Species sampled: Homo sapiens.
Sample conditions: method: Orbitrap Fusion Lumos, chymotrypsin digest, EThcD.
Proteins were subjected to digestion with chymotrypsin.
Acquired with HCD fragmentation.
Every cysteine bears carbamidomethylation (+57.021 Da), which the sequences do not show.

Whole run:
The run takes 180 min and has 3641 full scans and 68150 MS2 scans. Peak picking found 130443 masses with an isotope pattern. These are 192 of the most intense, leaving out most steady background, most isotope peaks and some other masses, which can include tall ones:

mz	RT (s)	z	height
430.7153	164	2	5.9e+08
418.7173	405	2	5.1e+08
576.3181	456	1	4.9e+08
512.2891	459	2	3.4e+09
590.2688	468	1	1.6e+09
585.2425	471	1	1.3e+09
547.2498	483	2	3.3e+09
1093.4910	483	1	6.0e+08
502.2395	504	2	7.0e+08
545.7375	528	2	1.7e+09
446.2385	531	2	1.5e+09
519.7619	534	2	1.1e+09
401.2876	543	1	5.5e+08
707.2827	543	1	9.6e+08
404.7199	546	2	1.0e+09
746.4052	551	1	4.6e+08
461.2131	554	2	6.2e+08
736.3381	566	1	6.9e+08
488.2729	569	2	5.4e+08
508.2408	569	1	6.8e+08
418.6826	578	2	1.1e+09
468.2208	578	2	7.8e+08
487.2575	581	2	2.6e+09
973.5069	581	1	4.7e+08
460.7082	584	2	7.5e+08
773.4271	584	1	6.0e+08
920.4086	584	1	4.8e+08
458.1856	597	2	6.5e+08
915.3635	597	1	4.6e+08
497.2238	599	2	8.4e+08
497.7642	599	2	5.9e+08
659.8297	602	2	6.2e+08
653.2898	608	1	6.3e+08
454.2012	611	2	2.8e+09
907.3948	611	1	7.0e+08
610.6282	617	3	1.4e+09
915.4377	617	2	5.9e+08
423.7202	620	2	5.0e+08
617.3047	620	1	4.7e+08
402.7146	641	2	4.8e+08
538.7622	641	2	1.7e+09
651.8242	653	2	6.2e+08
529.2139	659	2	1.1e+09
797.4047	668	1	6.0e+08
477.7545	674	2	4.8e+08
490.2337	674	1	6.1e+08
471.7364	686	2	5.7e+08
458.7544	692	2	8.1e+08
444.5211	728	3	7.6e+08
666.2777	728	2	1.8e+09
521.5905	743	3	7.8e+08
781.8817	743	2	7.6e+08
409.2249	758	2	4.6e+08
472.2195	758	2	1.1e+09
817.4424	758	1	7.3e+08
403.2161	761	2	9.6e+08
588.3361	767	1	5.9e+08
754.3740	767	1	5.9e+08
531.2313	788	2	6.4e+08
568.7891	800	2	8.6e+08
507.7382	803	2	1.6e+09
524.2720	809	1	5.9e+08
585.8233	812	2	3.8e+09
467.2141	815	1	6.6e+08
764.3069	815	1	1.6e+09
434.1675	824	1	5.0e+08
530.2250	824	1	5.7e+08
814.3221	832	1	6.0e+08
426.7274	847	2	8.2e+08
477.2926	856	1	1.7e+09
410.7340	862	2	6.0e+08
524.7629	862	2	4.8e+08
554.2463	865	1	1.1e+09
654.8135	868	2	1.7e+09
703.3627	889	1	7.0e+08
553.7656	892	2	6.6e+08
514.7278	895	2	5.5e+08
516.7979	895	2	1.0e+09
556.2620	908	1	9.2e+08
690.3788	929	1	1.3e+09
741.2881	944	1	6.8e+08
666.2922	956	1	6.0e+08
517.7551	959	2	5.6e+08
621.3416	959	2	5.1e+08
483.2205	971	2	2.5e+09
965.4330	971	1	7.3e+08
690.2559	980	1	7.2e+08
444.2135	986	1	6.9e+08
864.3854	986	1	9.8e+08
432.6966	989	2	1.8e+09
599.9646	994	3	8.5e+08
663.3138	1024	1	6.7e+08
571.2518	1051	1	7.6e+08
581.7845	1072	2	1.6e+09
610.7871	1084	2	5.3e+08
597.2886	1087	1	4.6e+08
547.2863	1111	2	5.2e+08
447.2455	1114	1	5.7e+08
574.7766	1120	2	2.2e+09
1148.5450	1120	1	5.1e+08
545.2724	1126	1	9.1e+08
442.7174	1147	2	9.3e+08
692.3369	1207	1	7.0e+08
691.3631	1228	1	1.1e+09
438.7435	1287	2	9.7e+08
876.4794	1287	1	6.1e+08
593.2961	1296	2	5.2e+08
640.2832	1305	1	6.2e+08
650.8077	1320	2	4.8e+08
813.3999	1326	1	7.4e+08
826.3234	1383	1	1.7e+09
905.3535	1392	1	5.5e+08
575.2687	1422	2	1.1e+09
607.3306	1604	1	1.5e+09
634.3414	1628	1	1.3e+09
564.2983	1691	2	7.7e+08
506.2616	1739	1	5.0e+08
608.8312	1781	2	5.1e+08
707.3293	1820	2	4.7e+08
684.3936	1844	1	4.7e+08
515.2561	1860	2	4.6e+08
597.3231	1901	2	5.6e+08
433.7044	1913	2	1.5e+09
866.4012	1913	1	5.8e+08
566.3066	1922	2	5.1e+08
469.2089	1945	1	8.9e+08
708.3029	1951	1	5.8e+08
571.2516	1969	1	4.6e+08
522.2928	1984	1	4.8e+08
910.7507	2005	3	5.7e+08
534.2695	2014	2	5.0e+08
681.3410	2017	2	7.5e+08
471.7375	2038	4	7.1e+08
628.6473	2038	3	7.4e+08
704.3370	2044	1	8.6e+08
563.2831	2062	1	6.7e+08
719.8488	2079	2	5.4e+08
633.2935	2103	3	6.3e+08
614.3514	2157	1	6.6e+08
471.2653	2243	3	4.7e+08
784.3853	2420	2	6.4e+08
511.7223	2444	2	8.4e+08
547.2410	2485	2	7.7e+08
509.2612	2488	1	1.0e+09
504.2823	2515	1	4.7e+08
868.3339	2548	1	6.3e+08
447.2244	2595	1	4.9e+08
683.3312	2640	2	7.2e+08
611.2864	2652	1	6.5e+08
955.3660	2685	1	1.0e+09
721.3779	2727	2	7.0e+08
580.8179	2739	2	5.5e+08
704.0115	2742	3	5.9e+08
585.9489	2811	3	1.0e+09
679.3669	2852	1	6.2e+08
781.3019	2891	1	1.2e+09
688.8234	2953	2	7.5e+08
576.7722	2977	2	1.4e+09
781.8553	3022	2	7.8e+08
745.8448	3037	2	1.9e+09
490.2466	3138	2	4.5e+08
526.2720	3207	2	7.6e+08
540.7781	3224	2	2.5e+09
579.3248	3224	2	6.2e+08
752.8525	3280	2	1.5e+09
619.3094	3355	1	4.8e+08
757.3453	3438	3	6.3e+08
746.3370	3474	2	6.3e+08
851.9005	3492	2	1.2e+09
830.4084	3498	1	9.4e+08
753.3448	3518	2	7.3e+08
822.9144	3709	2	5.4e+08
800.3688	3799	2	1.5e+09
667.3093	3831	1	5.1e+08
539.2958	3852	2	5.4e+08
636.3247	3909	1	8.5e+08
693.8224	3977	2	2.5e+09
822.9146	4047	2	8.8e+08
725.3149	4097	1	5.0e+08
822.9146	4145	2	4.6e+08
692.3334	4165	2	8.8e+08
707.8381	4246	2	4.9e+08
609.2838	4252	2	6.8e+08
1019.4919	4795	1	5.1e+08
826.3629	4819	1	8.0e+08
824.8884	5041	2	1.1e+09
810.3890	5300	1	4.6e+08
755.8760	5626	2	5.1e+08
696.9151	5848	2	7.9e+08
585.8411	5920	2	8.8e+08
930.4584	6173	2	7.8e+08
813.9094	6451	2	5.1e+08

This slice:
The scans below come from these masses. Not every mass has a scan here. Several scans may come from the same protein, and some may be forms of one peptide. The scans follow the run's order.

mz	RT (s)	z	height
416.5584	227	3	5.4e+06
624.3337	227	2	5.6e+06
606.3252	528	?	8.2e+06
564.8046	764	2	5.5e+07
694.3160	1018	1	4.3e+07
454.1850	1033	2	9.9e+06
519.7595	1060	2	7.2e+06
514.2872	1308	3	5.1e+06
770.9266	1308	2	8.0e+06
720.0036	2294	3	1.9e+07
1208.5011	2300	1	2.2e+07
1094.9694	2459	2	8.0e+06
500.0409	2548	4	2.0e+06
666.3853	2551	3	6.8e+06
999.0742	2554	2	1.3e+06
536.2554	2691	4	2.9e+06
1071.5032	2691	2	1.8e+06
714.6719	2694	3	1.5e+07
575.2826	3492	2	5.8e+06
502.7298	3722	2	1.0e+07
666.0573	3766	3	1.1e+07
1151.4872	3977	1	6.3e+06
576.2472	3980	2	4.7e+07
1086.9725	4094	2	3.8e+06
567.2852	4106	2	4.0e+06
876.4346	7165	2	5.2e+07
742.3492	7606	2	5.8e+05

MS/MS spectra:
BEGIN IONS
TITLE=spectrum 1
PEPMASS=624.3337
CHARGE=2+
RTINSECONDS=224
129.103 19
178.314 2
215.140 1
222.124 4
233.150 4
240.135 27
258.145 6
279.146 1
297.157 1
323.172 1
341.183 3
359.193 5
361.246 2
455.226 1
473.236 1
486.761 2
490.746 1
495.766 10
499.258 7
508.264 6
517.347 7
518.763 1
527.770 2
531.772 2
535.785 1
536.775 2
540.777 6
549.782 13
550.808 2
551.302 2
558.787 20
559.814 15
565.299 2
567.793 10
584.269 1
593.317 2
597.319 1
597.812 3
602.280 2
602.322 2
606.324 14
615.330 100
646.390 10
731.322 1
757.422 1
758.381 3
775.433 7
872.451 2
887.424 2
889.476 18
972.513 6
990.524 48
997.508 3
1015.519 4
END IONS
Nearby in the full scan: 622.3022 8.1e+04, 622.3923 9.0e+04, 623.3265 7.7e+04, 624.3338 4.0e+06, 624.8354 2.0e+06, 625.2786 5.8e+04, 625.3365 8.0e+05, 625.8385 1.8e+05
Peak labels: 233.150: y2, 361.246: y3, 517.347: y4, 646.390: y5, 775.433: y6, 889.476: y7, 990.524: y8, 495.766: y8++, 559.814: y9++, 258.145: b2, 359.193: b3, 473.236: b4, 602.280: b5, 731.322: b6, 887.424: b7, 1015.519: b8, 508.264: b8++, 558.787: b9++, 215.140: y2-H2O, 757.422: y6-H2O, 872.451: y7-NH3, 972.513: y8-H2O, 486.761: y8-H2O++, 550.808: y9-H2O++, 551.302: y9-NH3++, 240.135: b2-H2O, 341.183: b3-H2O, 455.226: b4-H2O, 584.269: b5-H2O, 997.508: b8-H2O, 499.258: b8-H2O++, 549.782: b9-H2O++, 615.330: precursor-H2O++
Rank 1: EKTNEERKTL - very strong
Protein: Clusterin (CLU, P10909)

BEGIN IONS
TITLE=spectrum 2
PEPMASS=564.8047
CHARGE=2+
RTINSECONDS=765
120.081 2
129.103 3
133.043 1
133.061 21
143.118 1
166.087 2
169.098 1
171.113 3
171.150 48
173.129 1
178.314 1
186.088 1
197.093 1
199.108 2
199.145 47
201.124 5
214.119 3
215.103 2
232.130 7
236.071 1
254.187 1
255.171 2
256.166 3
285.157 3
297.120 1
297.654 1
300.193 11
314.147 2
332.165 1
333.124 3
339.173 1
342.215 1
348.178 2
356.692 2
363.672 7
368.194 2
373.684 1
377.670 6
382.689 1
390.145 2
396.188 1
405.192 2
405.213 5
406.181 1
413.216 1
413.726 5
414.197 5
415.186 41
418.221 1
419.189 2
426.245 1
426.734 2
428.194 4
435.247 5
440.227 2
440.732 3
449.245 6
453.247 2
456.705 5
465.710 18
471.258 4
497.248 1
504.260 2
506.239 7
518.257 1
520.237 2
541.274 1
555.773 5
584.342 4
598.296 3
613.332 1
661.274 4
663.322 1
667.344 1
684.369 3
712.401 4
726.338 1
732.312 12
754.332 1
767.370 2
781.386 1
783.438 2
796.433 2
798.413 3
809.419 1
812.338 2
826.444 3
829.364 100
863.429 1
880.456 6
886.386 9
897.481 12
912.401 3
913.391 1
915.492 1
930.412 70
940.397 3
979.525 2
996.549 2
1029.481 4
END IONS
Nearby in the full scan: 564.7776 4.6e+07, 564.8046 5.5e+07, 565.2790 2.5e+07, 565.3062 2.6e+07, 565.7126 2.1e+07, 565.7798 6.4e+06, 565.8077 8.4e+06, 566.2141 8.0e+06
Peak labels: 133.061: y1, 232.130: y2, 915.492: y8, 214.119: b2, 342.215: b3, 471.258: b4, 584.342: b5, 712.401: b6, 826.444: b7, 413.726: b7++, 897.481: b8, 449.245: b8++, 996.549: b9, 215.103: y2-NH3, 285.157: y3-H2O, 197.093: b2-NH3, 453.247: b4-H2O, 809.419: b7-NH3, 405.213: b7-NH3++, 880.456: b8-NH3, 440.732: b8-NH3++, 979.525: b9-NH3
Rank 1: VNKEIQNAVN - very strong
Protein: Clusterin (CLU, P10909)

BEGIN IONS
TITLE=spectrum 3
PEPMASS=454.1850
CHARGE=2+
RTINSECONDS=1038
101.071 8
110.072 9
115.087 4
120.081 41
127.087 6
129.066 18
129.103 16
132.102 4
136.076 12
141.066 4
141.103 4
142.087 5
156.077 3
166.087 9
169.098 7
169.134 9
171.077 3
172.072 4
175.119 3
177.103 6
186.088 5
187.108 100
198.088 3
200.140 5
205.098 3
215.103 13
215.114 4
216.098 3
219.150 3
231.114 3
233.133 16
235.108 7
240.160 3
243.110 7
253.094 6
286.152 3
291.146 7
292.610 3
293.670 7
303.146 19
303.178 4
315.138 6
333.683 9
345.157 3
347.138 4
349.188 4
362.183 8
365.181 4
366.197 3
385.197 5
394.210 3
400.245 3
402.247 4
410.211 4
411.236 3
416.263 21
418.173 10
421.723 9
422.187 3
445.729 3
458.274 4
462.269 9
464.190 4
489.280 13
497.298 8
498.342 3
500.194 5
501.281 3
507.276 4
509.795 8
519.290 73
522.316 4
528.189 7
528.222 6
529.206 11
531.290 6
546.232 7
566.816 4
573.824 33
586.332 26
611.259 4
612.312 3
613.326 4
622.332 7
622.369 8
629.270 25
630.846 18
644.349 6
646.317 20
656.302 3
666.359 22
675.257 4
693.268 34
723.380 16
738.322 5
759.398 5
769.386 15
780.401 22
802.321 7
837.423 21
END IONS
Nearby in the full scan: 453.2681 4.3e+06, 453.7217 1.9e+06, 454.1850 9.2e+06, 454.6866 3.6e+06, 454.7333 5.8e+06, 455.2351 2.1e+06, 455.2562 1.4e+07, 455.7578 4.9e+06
Peak labels: 166.087: y1, 303.146: y2, 418.173: y3, 546.232: y4, 693.268: y5, 347.138: y5++, 215.103: b2, 528.222: y4-H2O, 529.206: y4-NH3, 629.270: y5-CH4SO, 675.257: y5-H2O, 315.138: y5-CH4SO++, 187.108: a2, 422.187: precursor-CH4SO++, 528.189: int M[Oxidation]QDH, 101.071: immonium Q, 110.072: immonium H, 120.081: immonium F
Rank 1: DVM[Oxidation]QDHF - very strong
Protein: Clusterin (CLU, P10909)

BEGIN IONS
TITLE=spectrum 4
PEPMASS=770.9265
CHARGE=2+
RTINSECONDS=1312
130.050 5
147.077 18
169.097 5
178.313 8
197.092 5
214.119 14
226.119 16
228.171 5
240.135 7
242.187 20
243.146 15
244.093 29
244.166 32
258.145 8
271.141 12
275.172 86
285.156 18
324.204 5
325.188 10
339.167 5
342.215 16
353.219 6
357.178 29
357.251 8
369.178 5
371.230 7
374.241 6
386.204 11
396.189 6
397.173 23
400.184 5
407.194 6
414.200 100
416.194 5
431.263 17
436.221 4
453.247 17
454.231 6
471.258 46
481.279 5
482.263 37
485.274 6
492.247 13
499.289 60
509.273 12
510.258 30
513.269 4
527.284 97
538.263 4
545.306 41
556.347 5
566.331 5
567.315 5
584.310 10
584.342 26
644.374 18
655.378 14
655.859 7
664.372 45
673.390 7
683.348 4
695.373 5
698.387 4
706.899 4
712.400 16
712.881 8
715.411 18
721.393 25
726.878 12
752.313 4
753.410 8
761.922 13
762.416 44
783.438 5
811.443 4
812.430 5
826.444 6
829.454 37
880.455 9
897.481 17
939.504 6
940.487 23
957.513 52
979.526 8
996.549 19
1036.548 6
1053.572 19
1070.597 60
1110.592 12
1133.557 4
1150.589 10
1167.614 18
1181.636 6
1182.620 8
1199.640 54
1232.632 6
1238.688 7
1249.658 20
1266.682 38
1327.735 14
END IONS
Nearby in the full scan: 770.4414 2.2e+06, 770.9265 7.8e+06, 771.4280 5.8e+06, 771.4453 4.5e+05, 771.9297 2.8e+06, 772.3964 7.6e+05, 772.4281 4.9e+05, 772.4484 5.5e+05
Compared with scan 2, the neutral mass is about 412.24 Da heavier. The peaks in common include that scan's b2, b3, b4, b5, b6, b7, b8 and b9. Moved by the same mass: that scan's y1 to 545.306 (y5 here), y2 to 644.374 (y6 here), y8 to 1327.735 (y12 here).
Peak labels: 147.077: y1, 275.172: y2, 374.241: y3, 431.263: y4, 545.306: y5, 644.374: y6, 715.411: y7, 829.454: y8, 957.513: y9, 1070.597: y10, 1199.640: y11, 1327.735: y12, 664.372: y12++, 721.393: y13++, 214.119: b2, 342.215: b3, 471.258: b4, 584.342: b5, 712.400: b6, 826.444: b7, 897.481: b8, 996.549: b9, 1110.592: b10, 1167.614: b11, 584.310: b11++, 1266.682: b12, 130.050: y1-NH3, 258.145: y2-NH3, 698.387: y7-NH3, 812.430: y8-NH3, 940.487: y9-NH3, 1053.572: y10-NH3, 527.284: y10-NH3++, 1181.636: y11-H2O, 1182.620: y11-NH3, 655.859: y12-NH3++, 712.881: y13-NH3++, 197.092: b2-NH3, 324.204: b3-H2O, 325.188: b3-NH3, 453.247: b4-H2O, 454.231: b4-NH3, 566.331: b5-H2O, 567.315: b5-NH3, 695.373: b6-NH3, 880.455: b8-NH3, 979.526: b9-NH3, 1150.589: b11-NH3, 1249.658: b12-NH3, 556.347: a5, 1238.688: a12, 761.922: precursor-H2O++, 762.416: precursor-NH3++, 228.171: int VK, 243.146: int NK, 271.141: int VNG, 285.156: int NAV, 353.219: int KEI-H2O, 371.230: int KEI, 485.274: int NKEI, 499.289: int KEIQ
Rank 1: VNKEIQNAVNGVKQ - very strong
Protein: Clusterin (CLU, P10909)

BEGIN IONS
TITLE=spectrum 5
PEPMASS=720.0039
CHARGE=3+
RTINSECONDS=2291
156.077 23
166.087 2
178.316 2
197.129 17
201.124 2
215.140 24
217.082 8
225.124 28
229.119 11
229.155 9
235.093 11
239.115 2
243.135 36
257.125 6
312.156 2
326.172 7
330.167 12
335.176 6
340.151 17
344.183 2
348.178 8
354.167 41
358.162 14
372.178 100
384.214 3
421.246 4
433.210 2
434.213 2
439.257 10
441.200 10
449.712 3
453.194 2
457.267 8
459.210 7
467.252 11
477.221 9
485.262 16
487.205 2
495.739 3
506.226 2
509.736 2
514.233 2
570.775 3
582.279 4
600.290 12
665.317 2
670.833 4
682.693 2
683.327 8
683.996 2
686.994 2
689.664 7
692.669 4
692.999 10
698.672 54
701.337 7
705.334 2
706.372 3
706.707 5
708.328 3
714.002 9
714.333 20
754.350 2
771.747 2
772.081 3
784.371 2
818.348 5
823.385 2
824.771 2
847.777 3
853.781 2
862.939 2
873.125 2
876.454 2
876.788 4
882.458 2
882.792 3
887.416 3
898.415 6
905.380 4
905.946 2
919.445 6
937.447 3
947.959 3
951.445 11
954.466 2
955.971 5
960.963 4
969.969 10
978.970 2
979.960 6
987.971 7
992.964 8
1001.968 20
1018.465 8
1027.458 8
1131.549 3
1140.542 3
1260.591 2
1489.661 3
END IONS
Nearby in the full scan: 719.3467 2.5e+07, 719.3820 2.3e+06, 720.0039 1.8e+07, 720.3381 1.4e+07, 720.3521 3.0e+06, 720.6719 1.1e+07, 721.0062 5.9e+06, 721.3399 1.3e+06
Peak labels: 156.077: y1, 257.125: y2, 335.176: y5++, 784.371: y6, 898.415: y7, 449.712: y7++, 1027.458: y8, 514.233: y8++, 1140.542: y9, 570.775: y9++, 670.833: y11++, 862.939: y14++, 818.348: b7, 905.380: b8, 453.194: b8++, 1018.465: b9, 509.736: b9++, 1131.549: b10, 1260.591: b11, 1489.661: b13, 823.385: b14++, 887.416: b15++, 951.445: b16++, 1001.968: b17++, 239.115: y2-H2O, 326.172: y5-H2O++, 441.200: y7-NH3++, 754.350: b7-CH4SO, 954.466: b9-CH4SO, 992.964: b17-H2O++, 698.672: precursor-CH4SO+++, 714.002: precursor-H2O+++, 714.333: precursor-NH3+++
Rank 1: M[Oxidation]NGDRIDSLLENDRQQTH - very strong
Protein: Clusterin (CLU, P10909)

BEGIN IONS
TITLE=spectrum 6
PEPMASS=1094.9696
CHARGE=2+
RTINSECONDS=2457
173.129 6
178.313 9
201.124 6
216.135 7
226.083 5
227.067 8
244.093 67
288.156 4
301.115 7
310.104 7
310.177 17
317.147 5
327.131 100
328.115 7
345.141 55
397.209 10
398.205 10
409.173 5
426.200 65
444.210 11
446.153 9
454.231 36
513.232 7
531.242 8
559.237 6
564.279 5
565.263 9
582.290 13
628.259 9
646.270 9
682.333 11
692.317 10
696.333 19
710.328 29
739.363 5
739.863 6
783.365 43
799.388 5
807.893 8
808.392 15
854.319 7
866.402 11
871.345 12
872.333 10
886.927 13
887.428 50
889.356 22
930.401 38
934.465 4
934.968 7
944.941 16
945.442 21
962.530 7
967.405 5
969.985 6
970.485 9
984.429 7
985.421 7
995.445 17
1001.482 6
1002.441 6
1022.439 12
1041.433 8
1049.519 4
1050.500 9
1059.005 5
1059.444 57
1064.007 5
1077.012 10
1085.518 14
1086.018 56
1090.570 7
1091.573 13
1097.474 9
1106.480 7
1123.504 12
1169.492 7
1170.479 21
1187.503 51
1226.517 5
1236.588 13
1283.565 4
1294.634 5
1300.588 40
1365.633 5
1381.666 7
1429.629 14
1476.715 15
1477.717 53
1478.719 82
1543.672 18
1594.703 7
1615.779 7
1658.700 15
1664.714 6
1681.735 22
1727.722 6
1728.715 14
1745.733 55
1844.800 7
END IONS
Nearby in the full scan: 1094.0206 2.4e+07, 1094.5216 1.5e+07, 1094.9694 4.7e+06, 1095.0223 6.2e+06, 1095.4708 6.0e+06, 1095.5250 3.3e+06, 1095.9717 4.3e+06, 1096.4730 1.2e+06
Peak labels: 310.177: y2, 397.209: y3, 454.231: y4, 582.290: y5, 696.333: y6, 783.365: y7, 930.401: y8, 1059.444: y9, 1187.503: y10, 1300.588: y11, 1429.629: y12, 1543.672: y13, 1658.700: y14, 1745.733: y15, 1844.800: y16, 244.093: b2, 345.141: b3, 444.210: b4, 531.242: b5, 646.270: b6, 889.356: b8, 1002.441: b9, 564.279: y5-H2O, 565.263: y5-NH3, 866.402: y8-CH4SO, 995.445: y9-CH4SO, 1041.433: y9-H2O, 1123.504: y10-CH4SO, 1169.492: y10-H2O, 1170.479: y10-NH3, 1236.588: y11-CH4SO, 1283.565: y11-NH3, 1365.633: y12-CH4SO, 1594.703: y14-CH4SO, 1681.735: y15-CH4SO, 1727.722: y15-H2O, 1728.715: y15-NH3, 226.083: b2-H2O, 227.067: b2-NH3, 327.131: b3-H2O, 328.115: b3-NH3, 426.200: b4-H2O, 513.232: b5-H2O, 628.259: b6-H2O, 871.345: b8-H2O, 872.333: b8-NH3, 984.429: b9-H2O, 985.421: b9-NH3, 317.147: a3, 173.129: int TV-CO, 201.124: int TV, 216.135: int SK, 288.156: int TVS, 446.153: int SDNE
Rank 1: DQTVSDNELQEM[Oxidation]SNQGSKY - very strong
Protein: Clusterin (CLU, P10909)

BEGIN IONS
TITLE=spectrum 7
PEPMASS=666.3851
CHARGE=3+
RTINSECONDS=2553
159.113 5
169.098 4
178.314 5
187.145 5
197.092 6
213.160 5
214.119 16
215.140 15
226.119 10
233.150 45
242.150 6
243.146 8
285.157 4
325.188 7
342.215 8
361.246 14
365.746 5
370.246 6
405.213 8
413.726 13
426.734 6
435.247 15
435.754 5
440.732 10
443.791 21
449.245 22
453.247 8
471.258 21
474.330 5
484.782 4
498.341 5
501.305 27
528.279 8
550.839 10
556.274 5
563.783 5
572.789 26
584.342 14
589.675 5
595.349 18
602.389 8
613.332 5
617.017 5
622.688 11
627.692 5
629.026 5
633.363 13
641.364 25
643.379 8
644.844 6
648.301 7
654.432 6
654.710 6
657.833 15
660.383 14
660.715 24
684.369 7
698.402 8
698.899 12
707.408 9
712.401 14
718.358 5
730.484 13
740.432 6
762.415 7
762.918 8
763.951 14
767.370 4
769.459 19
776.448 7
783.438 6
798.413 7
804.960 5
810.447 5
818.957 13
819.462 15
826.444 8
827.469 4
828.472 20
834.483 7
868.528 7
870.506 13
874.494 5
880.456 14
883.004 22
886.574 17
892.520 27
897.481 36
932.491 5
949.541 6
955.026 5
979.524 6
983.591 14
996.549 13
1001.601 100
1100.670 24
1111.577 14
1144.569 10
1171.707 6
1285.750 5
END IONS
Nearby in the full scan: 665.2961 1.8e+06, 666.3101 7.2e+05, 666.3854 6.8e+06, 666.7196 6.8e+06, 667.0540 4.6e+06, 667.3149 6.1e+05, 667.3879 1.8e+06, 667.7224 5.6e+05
Against scan 4, the neutral mass is about 456.30 Da heavier. Recurring here: that scan's b2, b3, b4, b5, b6, b7, b8 and b9. Shifted by that mass, divided by the ion's charge: scan 4's y5 to 1001.601 (y9 here), y6 to 1100.670 (y10 here), y7 to 1171.707 (y11 here), y8 to 1285.750 (y12 here), y12++ to 892.520 (y16++ here).
Peak labels: 233.150: y2, 361.246: y3, 474.330: y4, 602.389: y5, 730.484: y6, 365.746: y6++, 886.574: y8, 443.791: y8++, 1001.601: y9, 501.305: y9++, 1100.670: y10, 550.839: y10++, 1171.707: y11, 1285.750: y12, 643.379: y12++, 707.408: y13++, 763.951: y14++, 828.472: y15++, 892.520: y16++, 595.349: y16+++, 949.541: y17++, 633.363: y17+++, 214.119: b2, 342.215: b3, 471.258: b4, 584.342: b5, 712.401: b6, 826.444: b7, 413.726: b7++, 897.481: b8, 449.245: b8++, 996.549: b9, 1111.577: b10, 762.415: b14++, 818.957: b15++, 883.004: b16++, 215.140: y2-H2O, 983.591: y9-H2O, 698.402: y13-H2O++, 698.899: y13-NH3++, 819.462: y15-H2O++, 197.092: b2-NH3, 325.188: b3-NH3, 453.247: b4-H2O, 405.213: b7-NH3++, 880.456: b8-NH3, 440.732: b8-NH3++, 979.524: b9-NH3, 810.447: b15-NH3++, 874.494: b16-NH3++, 660.383: precursor-H2O+++, 660.715: precursor-NH3+++, 242.150: int IQ, 243.146: int NK, 285.157: int NAV, 370.246: int KQI, 498.341: int KQIK, 762.918: b14++ isotope
Rank 1: VNKEIQNAVN[Deamidated]GVKQIKTL - very strong
Protein: Clusterin (CLU, P10909)

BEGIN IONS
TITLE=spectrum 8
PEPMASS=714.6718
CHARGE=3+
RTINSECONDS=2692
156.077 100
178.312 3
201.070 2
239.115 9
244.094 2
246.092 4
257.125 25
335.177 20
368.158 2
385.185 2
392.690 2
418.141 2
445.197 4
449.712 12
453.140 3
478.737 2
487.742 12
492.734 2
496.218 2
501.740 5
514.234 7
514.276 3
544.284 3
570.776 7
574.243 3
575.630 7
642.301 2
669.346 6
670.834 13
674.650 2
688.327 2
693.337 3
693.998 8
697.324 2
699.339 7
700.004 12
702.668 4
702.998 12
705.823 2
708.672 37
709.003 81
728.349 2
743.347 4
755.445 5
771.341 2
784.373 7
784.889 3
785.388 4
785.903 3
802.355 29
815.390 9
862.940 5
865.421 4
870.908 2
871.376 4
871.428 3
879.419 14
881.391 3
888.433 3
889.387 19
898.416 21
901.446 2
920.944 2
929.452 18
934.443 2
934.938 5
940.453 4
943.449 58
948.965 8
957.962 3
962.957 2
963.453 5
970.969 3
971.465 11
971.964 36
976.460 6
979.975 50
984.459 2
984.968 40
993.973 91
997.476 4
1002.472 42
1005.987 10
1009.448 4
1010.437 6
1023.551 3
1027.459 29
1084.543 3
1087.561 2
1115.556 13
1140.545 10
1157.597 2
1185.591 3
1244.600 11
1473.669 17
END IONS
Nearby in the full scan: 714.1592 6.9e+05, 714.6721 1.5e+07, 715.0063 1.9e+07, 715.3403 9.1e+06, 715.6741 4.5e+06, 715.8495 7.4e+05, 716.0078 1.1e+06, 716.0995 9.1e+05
Relative to scan 5, the neutral mass is about 16.00 Da lighter. The peaks in common include that scan's y7, y7++, y8, y8++, y9, y9++, y11++ and y14++. Shifted by that mass, divided by the ion's charge: that scan's b7 to 802.355, b8 to 889.387, b8++ to 445.197, b9 to 1002.472, b9++ to 501.740.
Peak labels: 156.077: y1, 257.125: y2, 385.185: y3, 669.346: y5, 335.177: y5++, 784.373: y6, 392.690: y6++, 898.416: y7, 449.712: y7++, 1027.459: y8, 514.234: y8++, 1140.545: y9, 570.776: y9++, 670.834: y11++, 728.349: y12++, 784.889: y13++, 862.940: y14++, 948.965: y16++, 1005.987: y17++, 246.092: b2, 418.141: b4, 574.243: b5, 802.355: b7, 889.387: b8, 445.197: b8++, 1002.472: b9, 501.740: b9++, 1115.556: b10, 1244.600: b11, 1473.669: b13, 815.390: b14++, 879.419: b15++, 943.449: b16++, 993.973: b17++, 239.115: y2-H2O, 368.158: y3-NH3, 496.218: y4-NH3, 881.391: y7-NH3, 1009.448: y8-H2O, 1010.437: y8-NH3, 940.453: y16-NH3++, 997.476: y17-NH3++, 871.376: b8-H2O, 984.459: b9-H2O, 492.734: b9-H2O++, 870.908: b15-NH3++, 934.443: b16-H2O++, 934.938: b16-NH3++, 984.968: b17-H2O++, 1087.561: a10, 708.672: precursor-H2O+++, 709.003: precursor-NH3+++, 244.094: int EN, 514.276: int RQQT, 785.388: y13++ isotope
Rank 1: MNGDRIDSLLENDRQQTH - very strong
Protein: Clusterin (CLU, P10909)

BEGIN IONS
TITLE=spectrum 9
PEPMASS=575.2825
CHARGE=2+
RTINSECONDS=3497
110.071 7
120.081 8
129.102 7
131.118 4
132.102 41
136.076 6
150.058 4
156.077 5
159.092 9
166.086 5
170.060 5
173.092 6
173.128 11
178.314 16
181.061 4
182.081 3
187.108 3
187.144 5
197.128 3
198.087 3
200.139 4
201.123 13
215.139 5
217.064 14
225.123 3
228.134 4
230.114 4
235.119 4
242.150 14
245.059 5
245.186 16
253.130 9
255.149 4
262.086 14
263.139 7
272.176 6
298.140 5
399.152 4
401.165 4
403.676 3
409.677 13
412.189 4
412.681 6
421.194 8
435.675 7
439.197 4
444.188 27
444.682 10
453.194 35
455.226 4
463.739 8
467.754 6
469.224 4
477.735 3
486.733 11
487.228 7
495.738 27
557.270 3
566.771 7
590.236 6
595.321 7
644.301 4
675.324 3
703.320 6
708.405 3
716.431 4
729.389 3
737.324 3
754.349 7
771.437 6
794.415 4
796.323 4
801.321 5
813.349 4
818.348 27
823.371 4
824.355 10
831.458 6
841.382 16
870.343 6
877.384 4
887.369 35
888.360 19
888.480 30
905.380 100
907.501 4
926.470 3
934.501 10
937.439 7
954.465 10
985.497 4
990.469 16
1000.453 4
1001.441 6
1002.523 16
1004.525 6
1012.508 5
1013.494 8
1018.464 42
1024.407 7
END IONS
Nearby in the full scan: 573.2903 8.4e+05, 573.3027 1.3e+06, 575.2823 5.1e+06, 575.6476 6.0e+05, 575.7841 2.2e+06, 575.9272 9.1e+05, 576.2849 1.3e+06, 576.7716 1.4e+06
Relative to scan 5, the neutral mass is about 1008.44 Da lighter. Shared peaks include that scan's b7, b8, b8++ and b9. Shifted by that mass: that scan's y9 to 132.102 (y1 here).
Peak labels: 132.102: y1, 245.186: y2, 716.431: y6, 831.458: y7, 888.480: y8, 1002.523: y9, 262.086: b2, 590.236: b5, 703.320: b6, 818.348: b7, 409.677: b7++, 905.380: b8, 453.194: b8++, 1018.464: b9, 985.497: y9-NH3, 198.087: b2-CH4SO, 245.059: b2-NH3, 754.349: b7-CH4SO, 801.321: b7-NH3, 401.165: b7-NH3++, 841.382: b8-CH4SO, 887.369: b8-H2O, 888.360: b8-NH3, 444.188: b8-H2O++, 444.682: b8-NH3++, 954.465: b9-CH4SO, 1000.453: b9-H2O, 1001.441: b9-NH3, 675.324: a6, 877.384: a8, 990.469: a9, 566.771: precursor-NH3++, 173.128: int SL-CO, 201.123: int SL
Rank 1: M[Oxidation]NGDRIDSLL - very strong
Protein: Clusterin (CLU, P10909)

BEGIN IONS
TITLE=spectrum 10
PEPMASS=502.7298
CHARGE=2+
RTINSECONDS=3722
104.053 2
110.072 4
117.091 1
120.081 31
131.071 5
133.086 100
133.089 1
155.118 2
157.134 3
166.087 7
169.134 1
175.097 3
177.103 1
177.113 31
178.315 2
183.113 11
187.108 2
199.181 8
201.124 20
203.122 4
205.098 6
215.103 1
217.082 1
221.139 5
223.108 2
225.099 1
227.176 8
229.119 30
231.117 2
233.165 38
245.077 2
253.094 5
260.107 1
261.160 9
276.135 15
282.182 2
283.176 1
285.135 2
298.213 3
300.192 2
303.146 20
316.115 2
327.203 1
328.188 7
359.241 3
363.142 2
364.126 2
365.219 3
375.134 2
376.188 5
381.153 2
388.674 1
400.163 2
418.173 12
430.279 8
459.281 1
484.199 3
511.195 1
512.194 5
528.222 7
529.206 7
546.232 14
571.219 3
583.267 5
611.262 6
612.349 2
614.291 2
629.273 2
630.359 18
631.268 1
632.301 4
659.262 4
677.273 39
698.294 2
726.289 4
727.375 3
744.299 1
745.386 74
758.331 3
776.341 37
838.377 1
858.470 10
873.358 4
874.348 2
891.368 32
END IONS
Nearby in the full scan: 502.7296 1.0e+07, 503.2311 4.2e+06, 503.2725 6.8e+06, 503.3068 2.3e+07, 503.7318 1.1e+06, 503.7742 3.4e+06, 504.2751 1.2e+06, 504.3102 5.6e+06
Relative to scan 3, the neutral mass is about 97.09 Da heavier. Shared peaks include that scan's y1, y2, y3 and y4.
Peak labels: 166.087: y1, 303.146: y2, 418.173: y3, 546.232: y4, 677.273: y5, 776.341: y6, 388.674: y6++, 891.368: y7, 229.119: b2, 328.188: b3, 285.135: y2-H2O, 400.163: y3-H2O, 528.222: y4-H2O, 529.206: y4-NH3, 659.262: y5-H2O, 758.331: y6-H2O, 873.358: y7-H2O, 874.348: y7-NH3, 201.124: a2, 300.192: a3, 375.134: int MQD, 381.153: int QDH, 512.194: int MQDH, 104.053: immonium M, 110.072: immonium H, 120.081: immonium F
Rank 1: LDVMQDHF - very strong
Protein: Clusterin (CLU, P10909)

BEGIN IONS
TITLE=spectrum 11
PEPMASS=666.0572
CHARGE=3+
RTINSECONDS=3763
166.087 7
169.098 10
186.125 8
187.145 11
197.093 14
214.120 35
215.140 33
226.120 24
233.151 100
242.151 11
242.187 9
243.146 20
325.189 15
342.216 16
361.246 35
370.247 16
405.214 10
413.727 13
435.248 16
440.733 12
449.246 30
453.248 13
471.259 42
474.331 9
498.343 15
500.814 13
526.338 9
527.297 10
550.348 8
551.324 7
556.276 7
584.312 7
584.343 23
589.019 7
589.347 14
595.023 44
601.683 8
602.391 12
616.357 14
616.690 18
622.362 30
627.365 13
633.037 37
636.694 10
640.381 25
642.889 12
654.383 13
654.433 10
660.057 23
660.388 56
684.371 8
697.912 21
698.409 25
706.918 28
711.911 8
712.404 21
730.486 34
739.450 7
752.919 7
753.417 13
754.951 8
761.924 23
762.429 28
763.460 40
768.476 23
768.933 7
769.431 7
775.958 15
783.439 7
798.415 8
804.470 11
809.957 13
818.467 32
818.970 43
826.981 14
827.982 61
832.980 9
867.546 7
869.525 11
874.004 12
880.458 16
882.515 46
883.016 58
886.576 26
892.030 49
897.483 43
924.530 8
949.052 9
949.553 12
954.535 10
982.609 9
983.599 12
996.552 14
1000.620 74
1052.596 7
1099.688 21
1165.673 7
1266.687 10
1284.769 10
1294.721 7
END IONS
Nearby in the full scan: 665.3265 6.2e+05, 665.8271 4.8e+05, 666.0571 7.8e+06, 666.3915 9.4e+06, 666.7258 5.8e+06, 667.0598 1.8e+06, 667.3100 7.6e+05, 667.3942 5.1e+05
Against scan 7, this peptide measures about 0.98 Da lighter. Shared peaks include that scan's b8++, b9, y2, y3, y4, y5, y6 and y8. Shifted by that mass, divided by the ion's charge: that scan's b14++ to 761.924, b15++ to 818.467, b16++ to 882.515, y9 to 1000.620, y9++ to 500.814.
Peak labels: 233.151: y2, 361.246: y3, 474.331: y4, 602.391: y5, 730.486: y6, 886.576: y8, 1000.620: y9, 500.814: y9++, 1099.688: y10, 550.348: y10++, 1284.769: y12, 642.889: y12++, 706.918: y13++, 763.460: y14++, 827.982: y15++, 892.030: y16++, 595.023: y16+++, 949.052: y17++, 633.037: y17+++, 214.120: b2, 342.216: b3, 471.259: b4, 584.343: b5, 712.404: b6, 413.727: b7++, 897.483: b8, 449.246: b8++, 996.552: b9, 584.312: b11++, 1266.687: b12, 761.924: b14++, 818.467: b15++, 882.515: b16++, 215.140: y2-H2O, 982.609: y9-H2O, 983.599: y9-NH3, 697.912: y13-H2O++, 698.409: y13-NH3++, 754.951: y14-NH3++, 818.970: y15-H2O++, 883.016: y16-H2O++, 197.093: b2-NH3, 325.189: b3-NH3, 453.248: b4-H2O, 405.214: b7-NH3++, 880.458: b8-NH3, 440.733: b8-NH3++, 752.919: b14-H2O++, 753.417: b14-NH3++, 809.957: b15-NH3++, 874.004: b16-NH3++, 924.530: b17-NH3++, 186.125: a2, 660.057: precursor-H2O+++, 660.388: precursor-NH3+++, 242.151: int IQ, 242.187: int IK, 243.146: int NK, 370.247: int KQI, 498.343: int KQIK, 762.429: b14++ isotope, 949.553: y17++ isotope
Rank 1: VNKEIQNAVNGVKQIKTL - very strong
Protein: Clusterin (CLU, P10909)

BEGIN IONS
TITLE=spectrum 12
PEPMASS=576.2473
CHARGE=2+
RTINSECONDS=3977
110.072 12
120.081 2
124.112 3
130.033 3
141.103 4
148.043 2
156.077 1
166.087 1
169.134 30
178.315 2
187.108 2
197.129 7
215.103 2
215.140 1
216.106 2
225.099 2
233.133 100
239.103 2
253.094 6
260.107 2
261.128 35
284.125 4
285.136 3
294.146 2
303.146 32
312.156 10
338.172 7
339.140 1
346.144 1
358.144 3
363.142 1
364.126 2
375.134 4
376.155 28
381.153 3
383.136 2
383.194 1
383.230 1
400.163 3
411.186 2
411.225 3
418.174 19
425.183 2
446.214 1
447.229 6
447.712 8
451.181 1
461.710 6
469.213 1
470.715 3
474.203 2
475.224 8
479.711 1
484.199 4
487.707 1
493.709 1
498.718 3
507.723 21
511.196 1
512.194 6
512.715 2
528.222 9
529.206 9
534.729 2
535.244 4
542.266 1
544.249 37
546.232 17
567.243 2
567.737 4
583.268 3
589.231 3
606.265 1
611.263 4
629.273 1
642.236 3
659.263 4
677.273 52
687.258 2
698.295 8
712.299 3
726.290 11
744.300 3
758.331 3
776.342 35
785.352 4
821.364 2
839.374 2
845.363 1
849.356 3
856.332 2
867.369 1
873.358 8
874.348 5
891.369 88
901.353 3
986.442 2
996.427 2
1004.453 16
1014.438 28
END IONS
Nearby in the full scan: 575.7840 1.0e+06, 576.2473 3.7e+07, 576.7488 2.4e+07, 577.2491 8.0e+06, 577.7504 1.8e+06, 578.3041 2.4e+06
Against scan 3, this peptide measures about 244.12 Da heavier. The peaks in common include that scan's y1, y2, y3 and y4.
Peak labels: 166.087: y1, 303.146: y2, 418.174: y3, 546.232: y4, 677.273: y5, 339.140: y5++, 776.342: y6, 891.369: y7, 1004.453: y8, 261.128: b2, 376.155: b3, 475.224: b4, 606.265: b5, 849.356: b7, 493.709: b8++, 285.136: y2-H2O, 400.163: y3-H2O, 528.222: y4-H2O, 529.206: y4-NH3, 659.263: y5-H2O, 758.331: y6-H2O, 873.358: y7-H2O, 874.348: y7-NH3, 986.442: y8-H2O, 197.129: b2-CH4SO, 312.156: b3-CH4SO, 358.144: b3-H2O, 411.225: b4-CH4SO, 542.266: b5-CH4SO, 785.352: b7-CH4SO, 233.133: a2, 447.229: a4, 544.249: precursor-CH4SO++, 567.243: precursor-H2O++, 567.737: precursor-NH3++, 187.108: int DV-CO, 215.103: int DV, 225.099: int DH-CO, 253.094: int DH, 260.107: int MQ, 346.144: int DVM, 375.134: int MQD, 381.153: int QDH, 474.203: int DVMQ, 512.194: int MQDH, 110.072: immonium H, 120.081: immonium F
Rank 1: M[Oxidation]LDVMQDHF - very strong
Protein: Clusterin (CLU, P10909)

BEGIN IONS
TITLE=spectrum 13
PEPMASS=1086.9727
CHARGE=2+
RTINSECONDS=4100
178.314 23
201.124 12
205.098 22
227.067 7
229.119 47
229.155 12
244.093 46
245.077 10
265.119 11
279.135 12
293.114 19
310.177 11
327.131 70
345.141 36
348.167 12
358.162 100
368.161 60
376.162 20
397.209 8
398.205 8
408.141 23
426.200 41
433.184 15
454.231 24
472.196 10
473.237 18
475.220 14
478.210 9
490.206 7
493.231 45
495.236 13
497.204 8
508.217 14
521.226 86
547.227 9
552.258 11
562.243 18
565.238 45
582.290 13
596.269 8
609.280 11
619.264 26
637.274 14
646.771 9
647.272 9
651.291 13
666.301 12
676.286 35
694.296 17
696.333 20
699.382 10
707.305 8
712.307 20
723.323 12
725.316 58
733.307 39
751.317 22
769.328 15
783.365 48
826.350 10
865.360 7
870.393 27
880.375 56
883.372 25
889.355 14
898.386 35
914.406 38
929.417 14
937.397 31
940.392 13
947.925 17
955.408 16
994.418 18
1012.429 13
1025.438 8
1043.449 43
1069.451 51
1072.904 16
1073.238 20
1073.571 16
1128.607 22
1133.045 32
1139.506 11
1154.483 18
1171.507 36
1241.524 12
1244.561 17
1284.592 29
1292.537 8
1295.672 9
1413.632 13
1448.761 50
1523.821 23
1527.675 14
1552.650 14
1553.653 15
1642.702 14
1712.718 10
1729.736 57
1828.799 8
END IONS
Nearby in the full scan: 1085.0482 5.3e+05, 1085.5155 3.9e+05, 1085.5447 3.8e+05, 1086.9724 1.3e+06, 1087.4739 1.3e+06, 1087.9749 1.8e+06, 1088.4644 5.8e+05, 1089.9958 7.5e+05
Against scan 6, this peptide measures about 15.99 Da lighter. The peaks in common include scan 6's b3, b8, y2, y3, y4, y5, y6 and y7. Shifted by that mass: that scan's y8 to 914.406, y9 to 1043.449, y10 to 1171.507, y11 to 1284.592, y12 to 1413.632.
Peak labels: 310.177: y2, 397.209: y3, 454.231: y4, 582.290: y5, 696.333: y6, 783.365: y7, 914.406: y8, 1043.449: y9, 1171.507: y10, 1284.592: y11, 1413.632: y12, 1527.675: y13, 1642.702: y14, 1729.736: y15, 1828.799: y16, 244.093: b2, 345.141: b3, 889.355: b8, 1025.438: y9-H2O, 1154.483: y10-NH3, 1712.718: y15-NH3, 227.067: b2-NH3, 327.131: b3-H2O, 426.200: b4-H2O, 1241.524: b11-H2O
Rank 1: DQTVSDNELQEMSNQGSKY - very strong
Protein: Clusterin (CLU, P10909)

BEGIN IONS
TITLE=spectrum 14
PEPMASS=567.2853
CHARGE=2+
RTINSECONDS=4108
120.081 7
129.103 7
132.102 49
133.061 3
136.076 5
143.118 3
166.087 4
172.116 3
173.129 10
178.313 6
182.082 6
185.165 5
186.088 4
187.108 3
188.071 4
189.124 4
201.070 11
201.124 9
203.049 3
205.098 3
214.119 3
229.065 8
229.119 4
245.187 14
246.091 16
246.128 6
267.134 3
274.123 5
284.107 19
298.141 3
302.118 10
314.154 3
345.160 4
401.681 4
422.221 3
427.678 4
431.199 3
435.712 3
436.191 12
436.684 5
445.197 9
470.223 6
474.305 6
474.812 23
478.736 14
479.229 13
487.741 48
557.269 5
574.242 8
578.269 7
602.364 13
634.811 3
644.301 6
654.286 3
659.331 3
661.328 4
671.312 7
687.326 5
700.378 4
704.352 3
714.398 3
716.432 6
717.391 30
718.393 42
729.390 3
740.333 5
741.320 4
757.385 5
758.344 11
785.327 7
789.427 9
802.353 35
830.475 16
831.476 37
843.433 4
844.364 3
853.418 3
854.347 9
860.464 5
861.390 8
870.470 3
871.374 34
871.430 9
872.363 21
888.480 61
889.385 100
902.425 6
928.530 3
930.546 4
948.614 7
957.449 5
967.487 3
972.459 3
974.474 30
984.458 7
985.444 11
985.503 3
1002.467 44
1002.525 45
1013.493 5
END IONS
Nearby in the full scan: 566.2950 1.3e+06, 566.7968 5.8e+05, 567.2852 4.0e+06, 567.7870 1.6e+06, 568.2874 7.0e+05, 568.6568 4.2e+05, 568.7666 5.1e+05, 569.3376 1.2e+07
Against scan 9, this peptide measures about 15.99 Da lighter. Recurring here: that scan's y1, y2, y6, y8 and y9. Shifted by that mass, divided by the ion's charge: scan 9's b2 to 246.091, b5 to 574.242, b6 to 687.326, b7 to 802.353, b7++ to 401.681.
Peak labels: 132.102: y1, 245.187: y2, 716.432: y6, 888.480: y8, 1002.525: y9, 246.091: b2, 574.242: b5, 687.326: b6, 802.353: b7, 401.681: b7++, 889.385: b8, 445.197: b8++, 1002.467: b9, 870.470: y8-H2O, 985.503: y9-NH3, 229.065: b2-NH3, 785.327: b7-NH3, 871.374: b8-H2O, 872.363: b8-NH3, 436.191: b8-H2O++, 436.684: b8-NH3++, 984.458: b9-H2O, 985.444: b9-NH3, 659.331: a6, 861.390: a8, 974.474: a9, 173.129: int SL-CO, 201.124: int SL, 229.119: int ID
Rank 1: MNGDRIDSLL - very strong
Protein: Clusterin (CLU, P10909)

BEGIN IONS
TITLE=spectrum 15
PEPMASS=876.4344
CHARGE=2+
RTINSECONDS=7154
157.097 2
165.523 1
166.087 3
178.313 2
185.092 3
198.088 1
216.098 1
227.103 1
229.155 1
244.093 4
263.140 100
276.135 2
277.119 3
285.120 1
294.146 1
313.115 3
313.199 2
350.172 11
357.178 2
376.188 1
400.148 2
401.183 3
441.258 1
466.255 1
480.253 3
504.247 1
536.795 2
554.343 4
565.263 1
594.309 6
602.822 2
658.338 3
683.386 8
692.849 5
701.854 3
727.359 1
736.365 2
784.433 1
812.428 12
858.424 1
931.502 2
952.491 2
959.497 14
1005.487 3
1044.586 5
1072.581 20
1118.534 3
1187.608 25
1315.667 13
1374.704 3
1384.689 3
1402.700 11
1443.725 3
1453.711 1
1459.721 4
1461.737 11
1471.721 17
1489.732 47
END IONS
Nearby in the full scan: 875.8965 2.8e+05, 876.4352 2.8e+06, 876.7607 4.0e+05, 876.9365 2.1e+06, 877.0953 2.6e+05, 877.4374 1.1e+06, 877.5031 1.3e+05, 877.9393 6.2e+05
Peak labels: 166.087: y1, 263.140: y2, 350.172: y3, 565.263: y5, 157.097: b2, 313.199: b3, 441.258: b4, 554.343: b5, 683.386: b6, 812.428: b7, 959.497: b8, 480.253: b8++, 1072.581: b9, 536.795: b9++, 1187.608: b10, 594.309: b10++, 1315.667: b11, 658.338: b11++, 1402.700: b12, 701.854: b12++, 1489.732: b13, 1384.689: b12-H2O, 692.849: b12-H2O++, 1471.721: b13-H2O, 736.365: b13-H2O++, 784.433: a7, 931.502: a8, 1044.586: a9, 1374.704: a12, 1461.737: a13, 185.092: int SP, 198.088: int QS-H2O, 216.098: int QS, 244.093: int N[Deamidated]Q, 277.119: int EF, 357.178: int LN[Deamidated]Q, 376.188: int FLN[Deamidated], 504.247: int FLN[Deamidated]Q
Rank 1: VGRQLEEFLN[Deamidated]QSSPF - very strong
Protein: Clusterin (CLU, P10909)

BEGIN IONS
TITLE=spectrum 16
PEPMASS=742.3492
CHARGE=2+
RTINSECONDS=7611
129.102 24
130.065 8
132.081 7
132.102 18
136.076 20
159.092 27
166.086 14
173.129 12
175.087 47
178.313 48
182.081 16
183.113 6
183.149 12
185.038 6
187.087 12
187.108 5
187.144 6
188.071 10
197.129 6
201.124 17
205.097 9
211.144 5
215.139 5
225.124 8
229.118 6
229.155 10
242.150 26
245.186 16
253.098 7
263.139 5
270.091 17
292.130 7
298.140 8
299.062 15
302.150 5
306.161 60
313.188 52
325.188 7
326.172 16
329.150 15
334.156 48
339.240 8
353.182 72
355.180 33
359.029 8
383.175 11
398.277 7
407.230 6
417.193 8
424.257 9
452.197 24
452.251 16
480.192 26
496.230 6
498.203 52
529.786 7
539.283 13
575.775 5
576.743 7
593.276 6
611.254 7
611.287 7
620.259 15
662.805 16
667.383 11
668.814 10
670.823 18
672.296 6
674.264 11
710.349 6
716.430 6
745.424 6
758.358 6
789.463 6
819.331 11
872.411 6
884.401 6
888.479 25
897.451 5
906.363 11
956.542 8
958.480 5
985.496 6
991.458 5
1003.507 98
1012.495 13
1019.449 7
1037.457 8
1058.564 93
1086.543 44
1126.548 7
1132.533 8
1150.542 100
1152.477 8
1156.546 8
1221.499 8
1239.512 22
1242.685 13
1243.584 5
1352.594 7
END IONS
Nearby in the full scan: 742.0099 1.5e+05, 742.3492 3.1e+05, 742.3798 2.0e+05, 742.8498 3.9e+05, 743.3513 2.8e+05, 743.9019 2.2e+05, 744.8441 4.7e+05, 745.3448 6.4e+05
Against scan 9, the neutral mass is about 334.13 Da heavier. Recurring here: that scan's y1, y2, y6 and y8. Shifted by that mass, divided by the ion's charge: that scan's b6 to 1037.457 (b8 here), b7 to 1152.477 (b9 here), b7++ to 576.743 (b9++ here), b8 to 1239.512 (b10 here), b8++ to 620.259 (b10++ here).
Peak labels: 132.102: y1, 245.186: y2, 716.430: y6, 888.479: y8, 1003.507: y9, 1150.542: y10, 575.775: y10++, 668.814: y11++, 334.156: b2, 1037.457: b8, 1152.477: b9, 576.743: b9++, 1239.512: b10, 620.259: b10++, 1352.594: b11, 407.230: y7-H2O++, 985.496: y9-H2O, 1086.543: y10-CH4SO, 1132.533: y10-H2O, 417.193: b3-CH4SO, 906.363: b7-H2O, 1019.449: b8-H2O, 1221.499: b10-H2O, 611.254: b10-H2O++, 306.161: a2, 710.349: precursor-CH4SO++, 159.092: immonium W
Rank 1: FWM[Oxidation]N[Deamidated]GDRIDSLL - very strong
Protein: Clusterin (CLU, P10909)

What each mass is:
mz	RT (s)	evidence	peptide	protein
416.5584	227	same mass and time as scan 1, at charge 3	EKTNEERKTL	CLU
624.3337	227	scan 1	EKTNEERKTL	CLU
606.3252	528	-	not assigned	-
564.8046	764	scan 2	VNKEIQNAVN	CLU
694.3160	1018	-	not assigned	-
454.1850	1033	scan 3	DVM[Oxidation]QDHF	CLU
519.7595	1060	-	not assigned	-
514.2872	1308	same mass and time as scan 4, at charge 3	VNKEIQNAVNGVKQ	CLU
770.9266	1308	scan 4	VNKEIQNAVNGVKQ	CLU
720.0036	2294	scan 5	M[Oxidation]NGDRIDSLLENDRQQTH	CLU
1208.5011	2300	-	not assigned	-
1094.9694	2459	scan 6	DQTVSDNELQEM[Oxidation]SNQGSKY	CLU
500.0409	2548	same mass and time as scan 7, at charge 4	VNKEIQNAVN[Deamidated]GVKQIKTL	CLU
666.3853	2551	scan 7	VNKEIQNAVN[Deamidated]GVKQIKTL	CLU
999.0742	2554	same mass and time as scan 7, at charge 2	VNKEIQNAVN[Deamidated]GVKQIKTL	CLU
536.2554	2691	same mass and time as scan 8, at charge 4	MNGDRIDSLLENDRQQTH	CLU
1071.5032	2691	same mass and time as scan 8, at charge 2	MNGDRIDSLLENDRQQTH	CLU
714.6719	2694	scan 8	MNGDRIDSLLENDRQQTH	CLU
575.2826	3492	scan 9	M[Oxidation]NGDRIDSLL	CLU
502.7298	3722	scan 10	LDVMQDHF	CLU
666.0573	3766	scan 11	VNKEIQNAVNGVKQIKTL	CLU
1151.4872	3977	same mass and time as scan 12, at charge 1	M[Oxidation]LDVMQDHF	CLU
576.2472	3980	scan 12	M[Oxidation]LDVMQDHF	CLU
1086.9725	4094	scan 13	DQTVSDNELQEMSNQGSKY	CLU
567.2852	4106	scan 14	MNGDRIDSLL	CLU
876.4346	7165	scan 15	VGRQLEEFLN[Deamidated]QSSPF	CLU
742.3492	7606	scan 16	FWM[Oxidation]N[Deamidated]GDRIDSLL	CLU

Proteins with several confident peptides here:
- Scans 1, 2, 3, 4, 5, 6, 7, 8, 9, 10, 11, 12, 13, 14, 15 and 16: 12 peptides of Clusterin (CLU, P10909). These scans cover residues 23-59, 61-70, 136-150 and 152-180 of its 449 residues.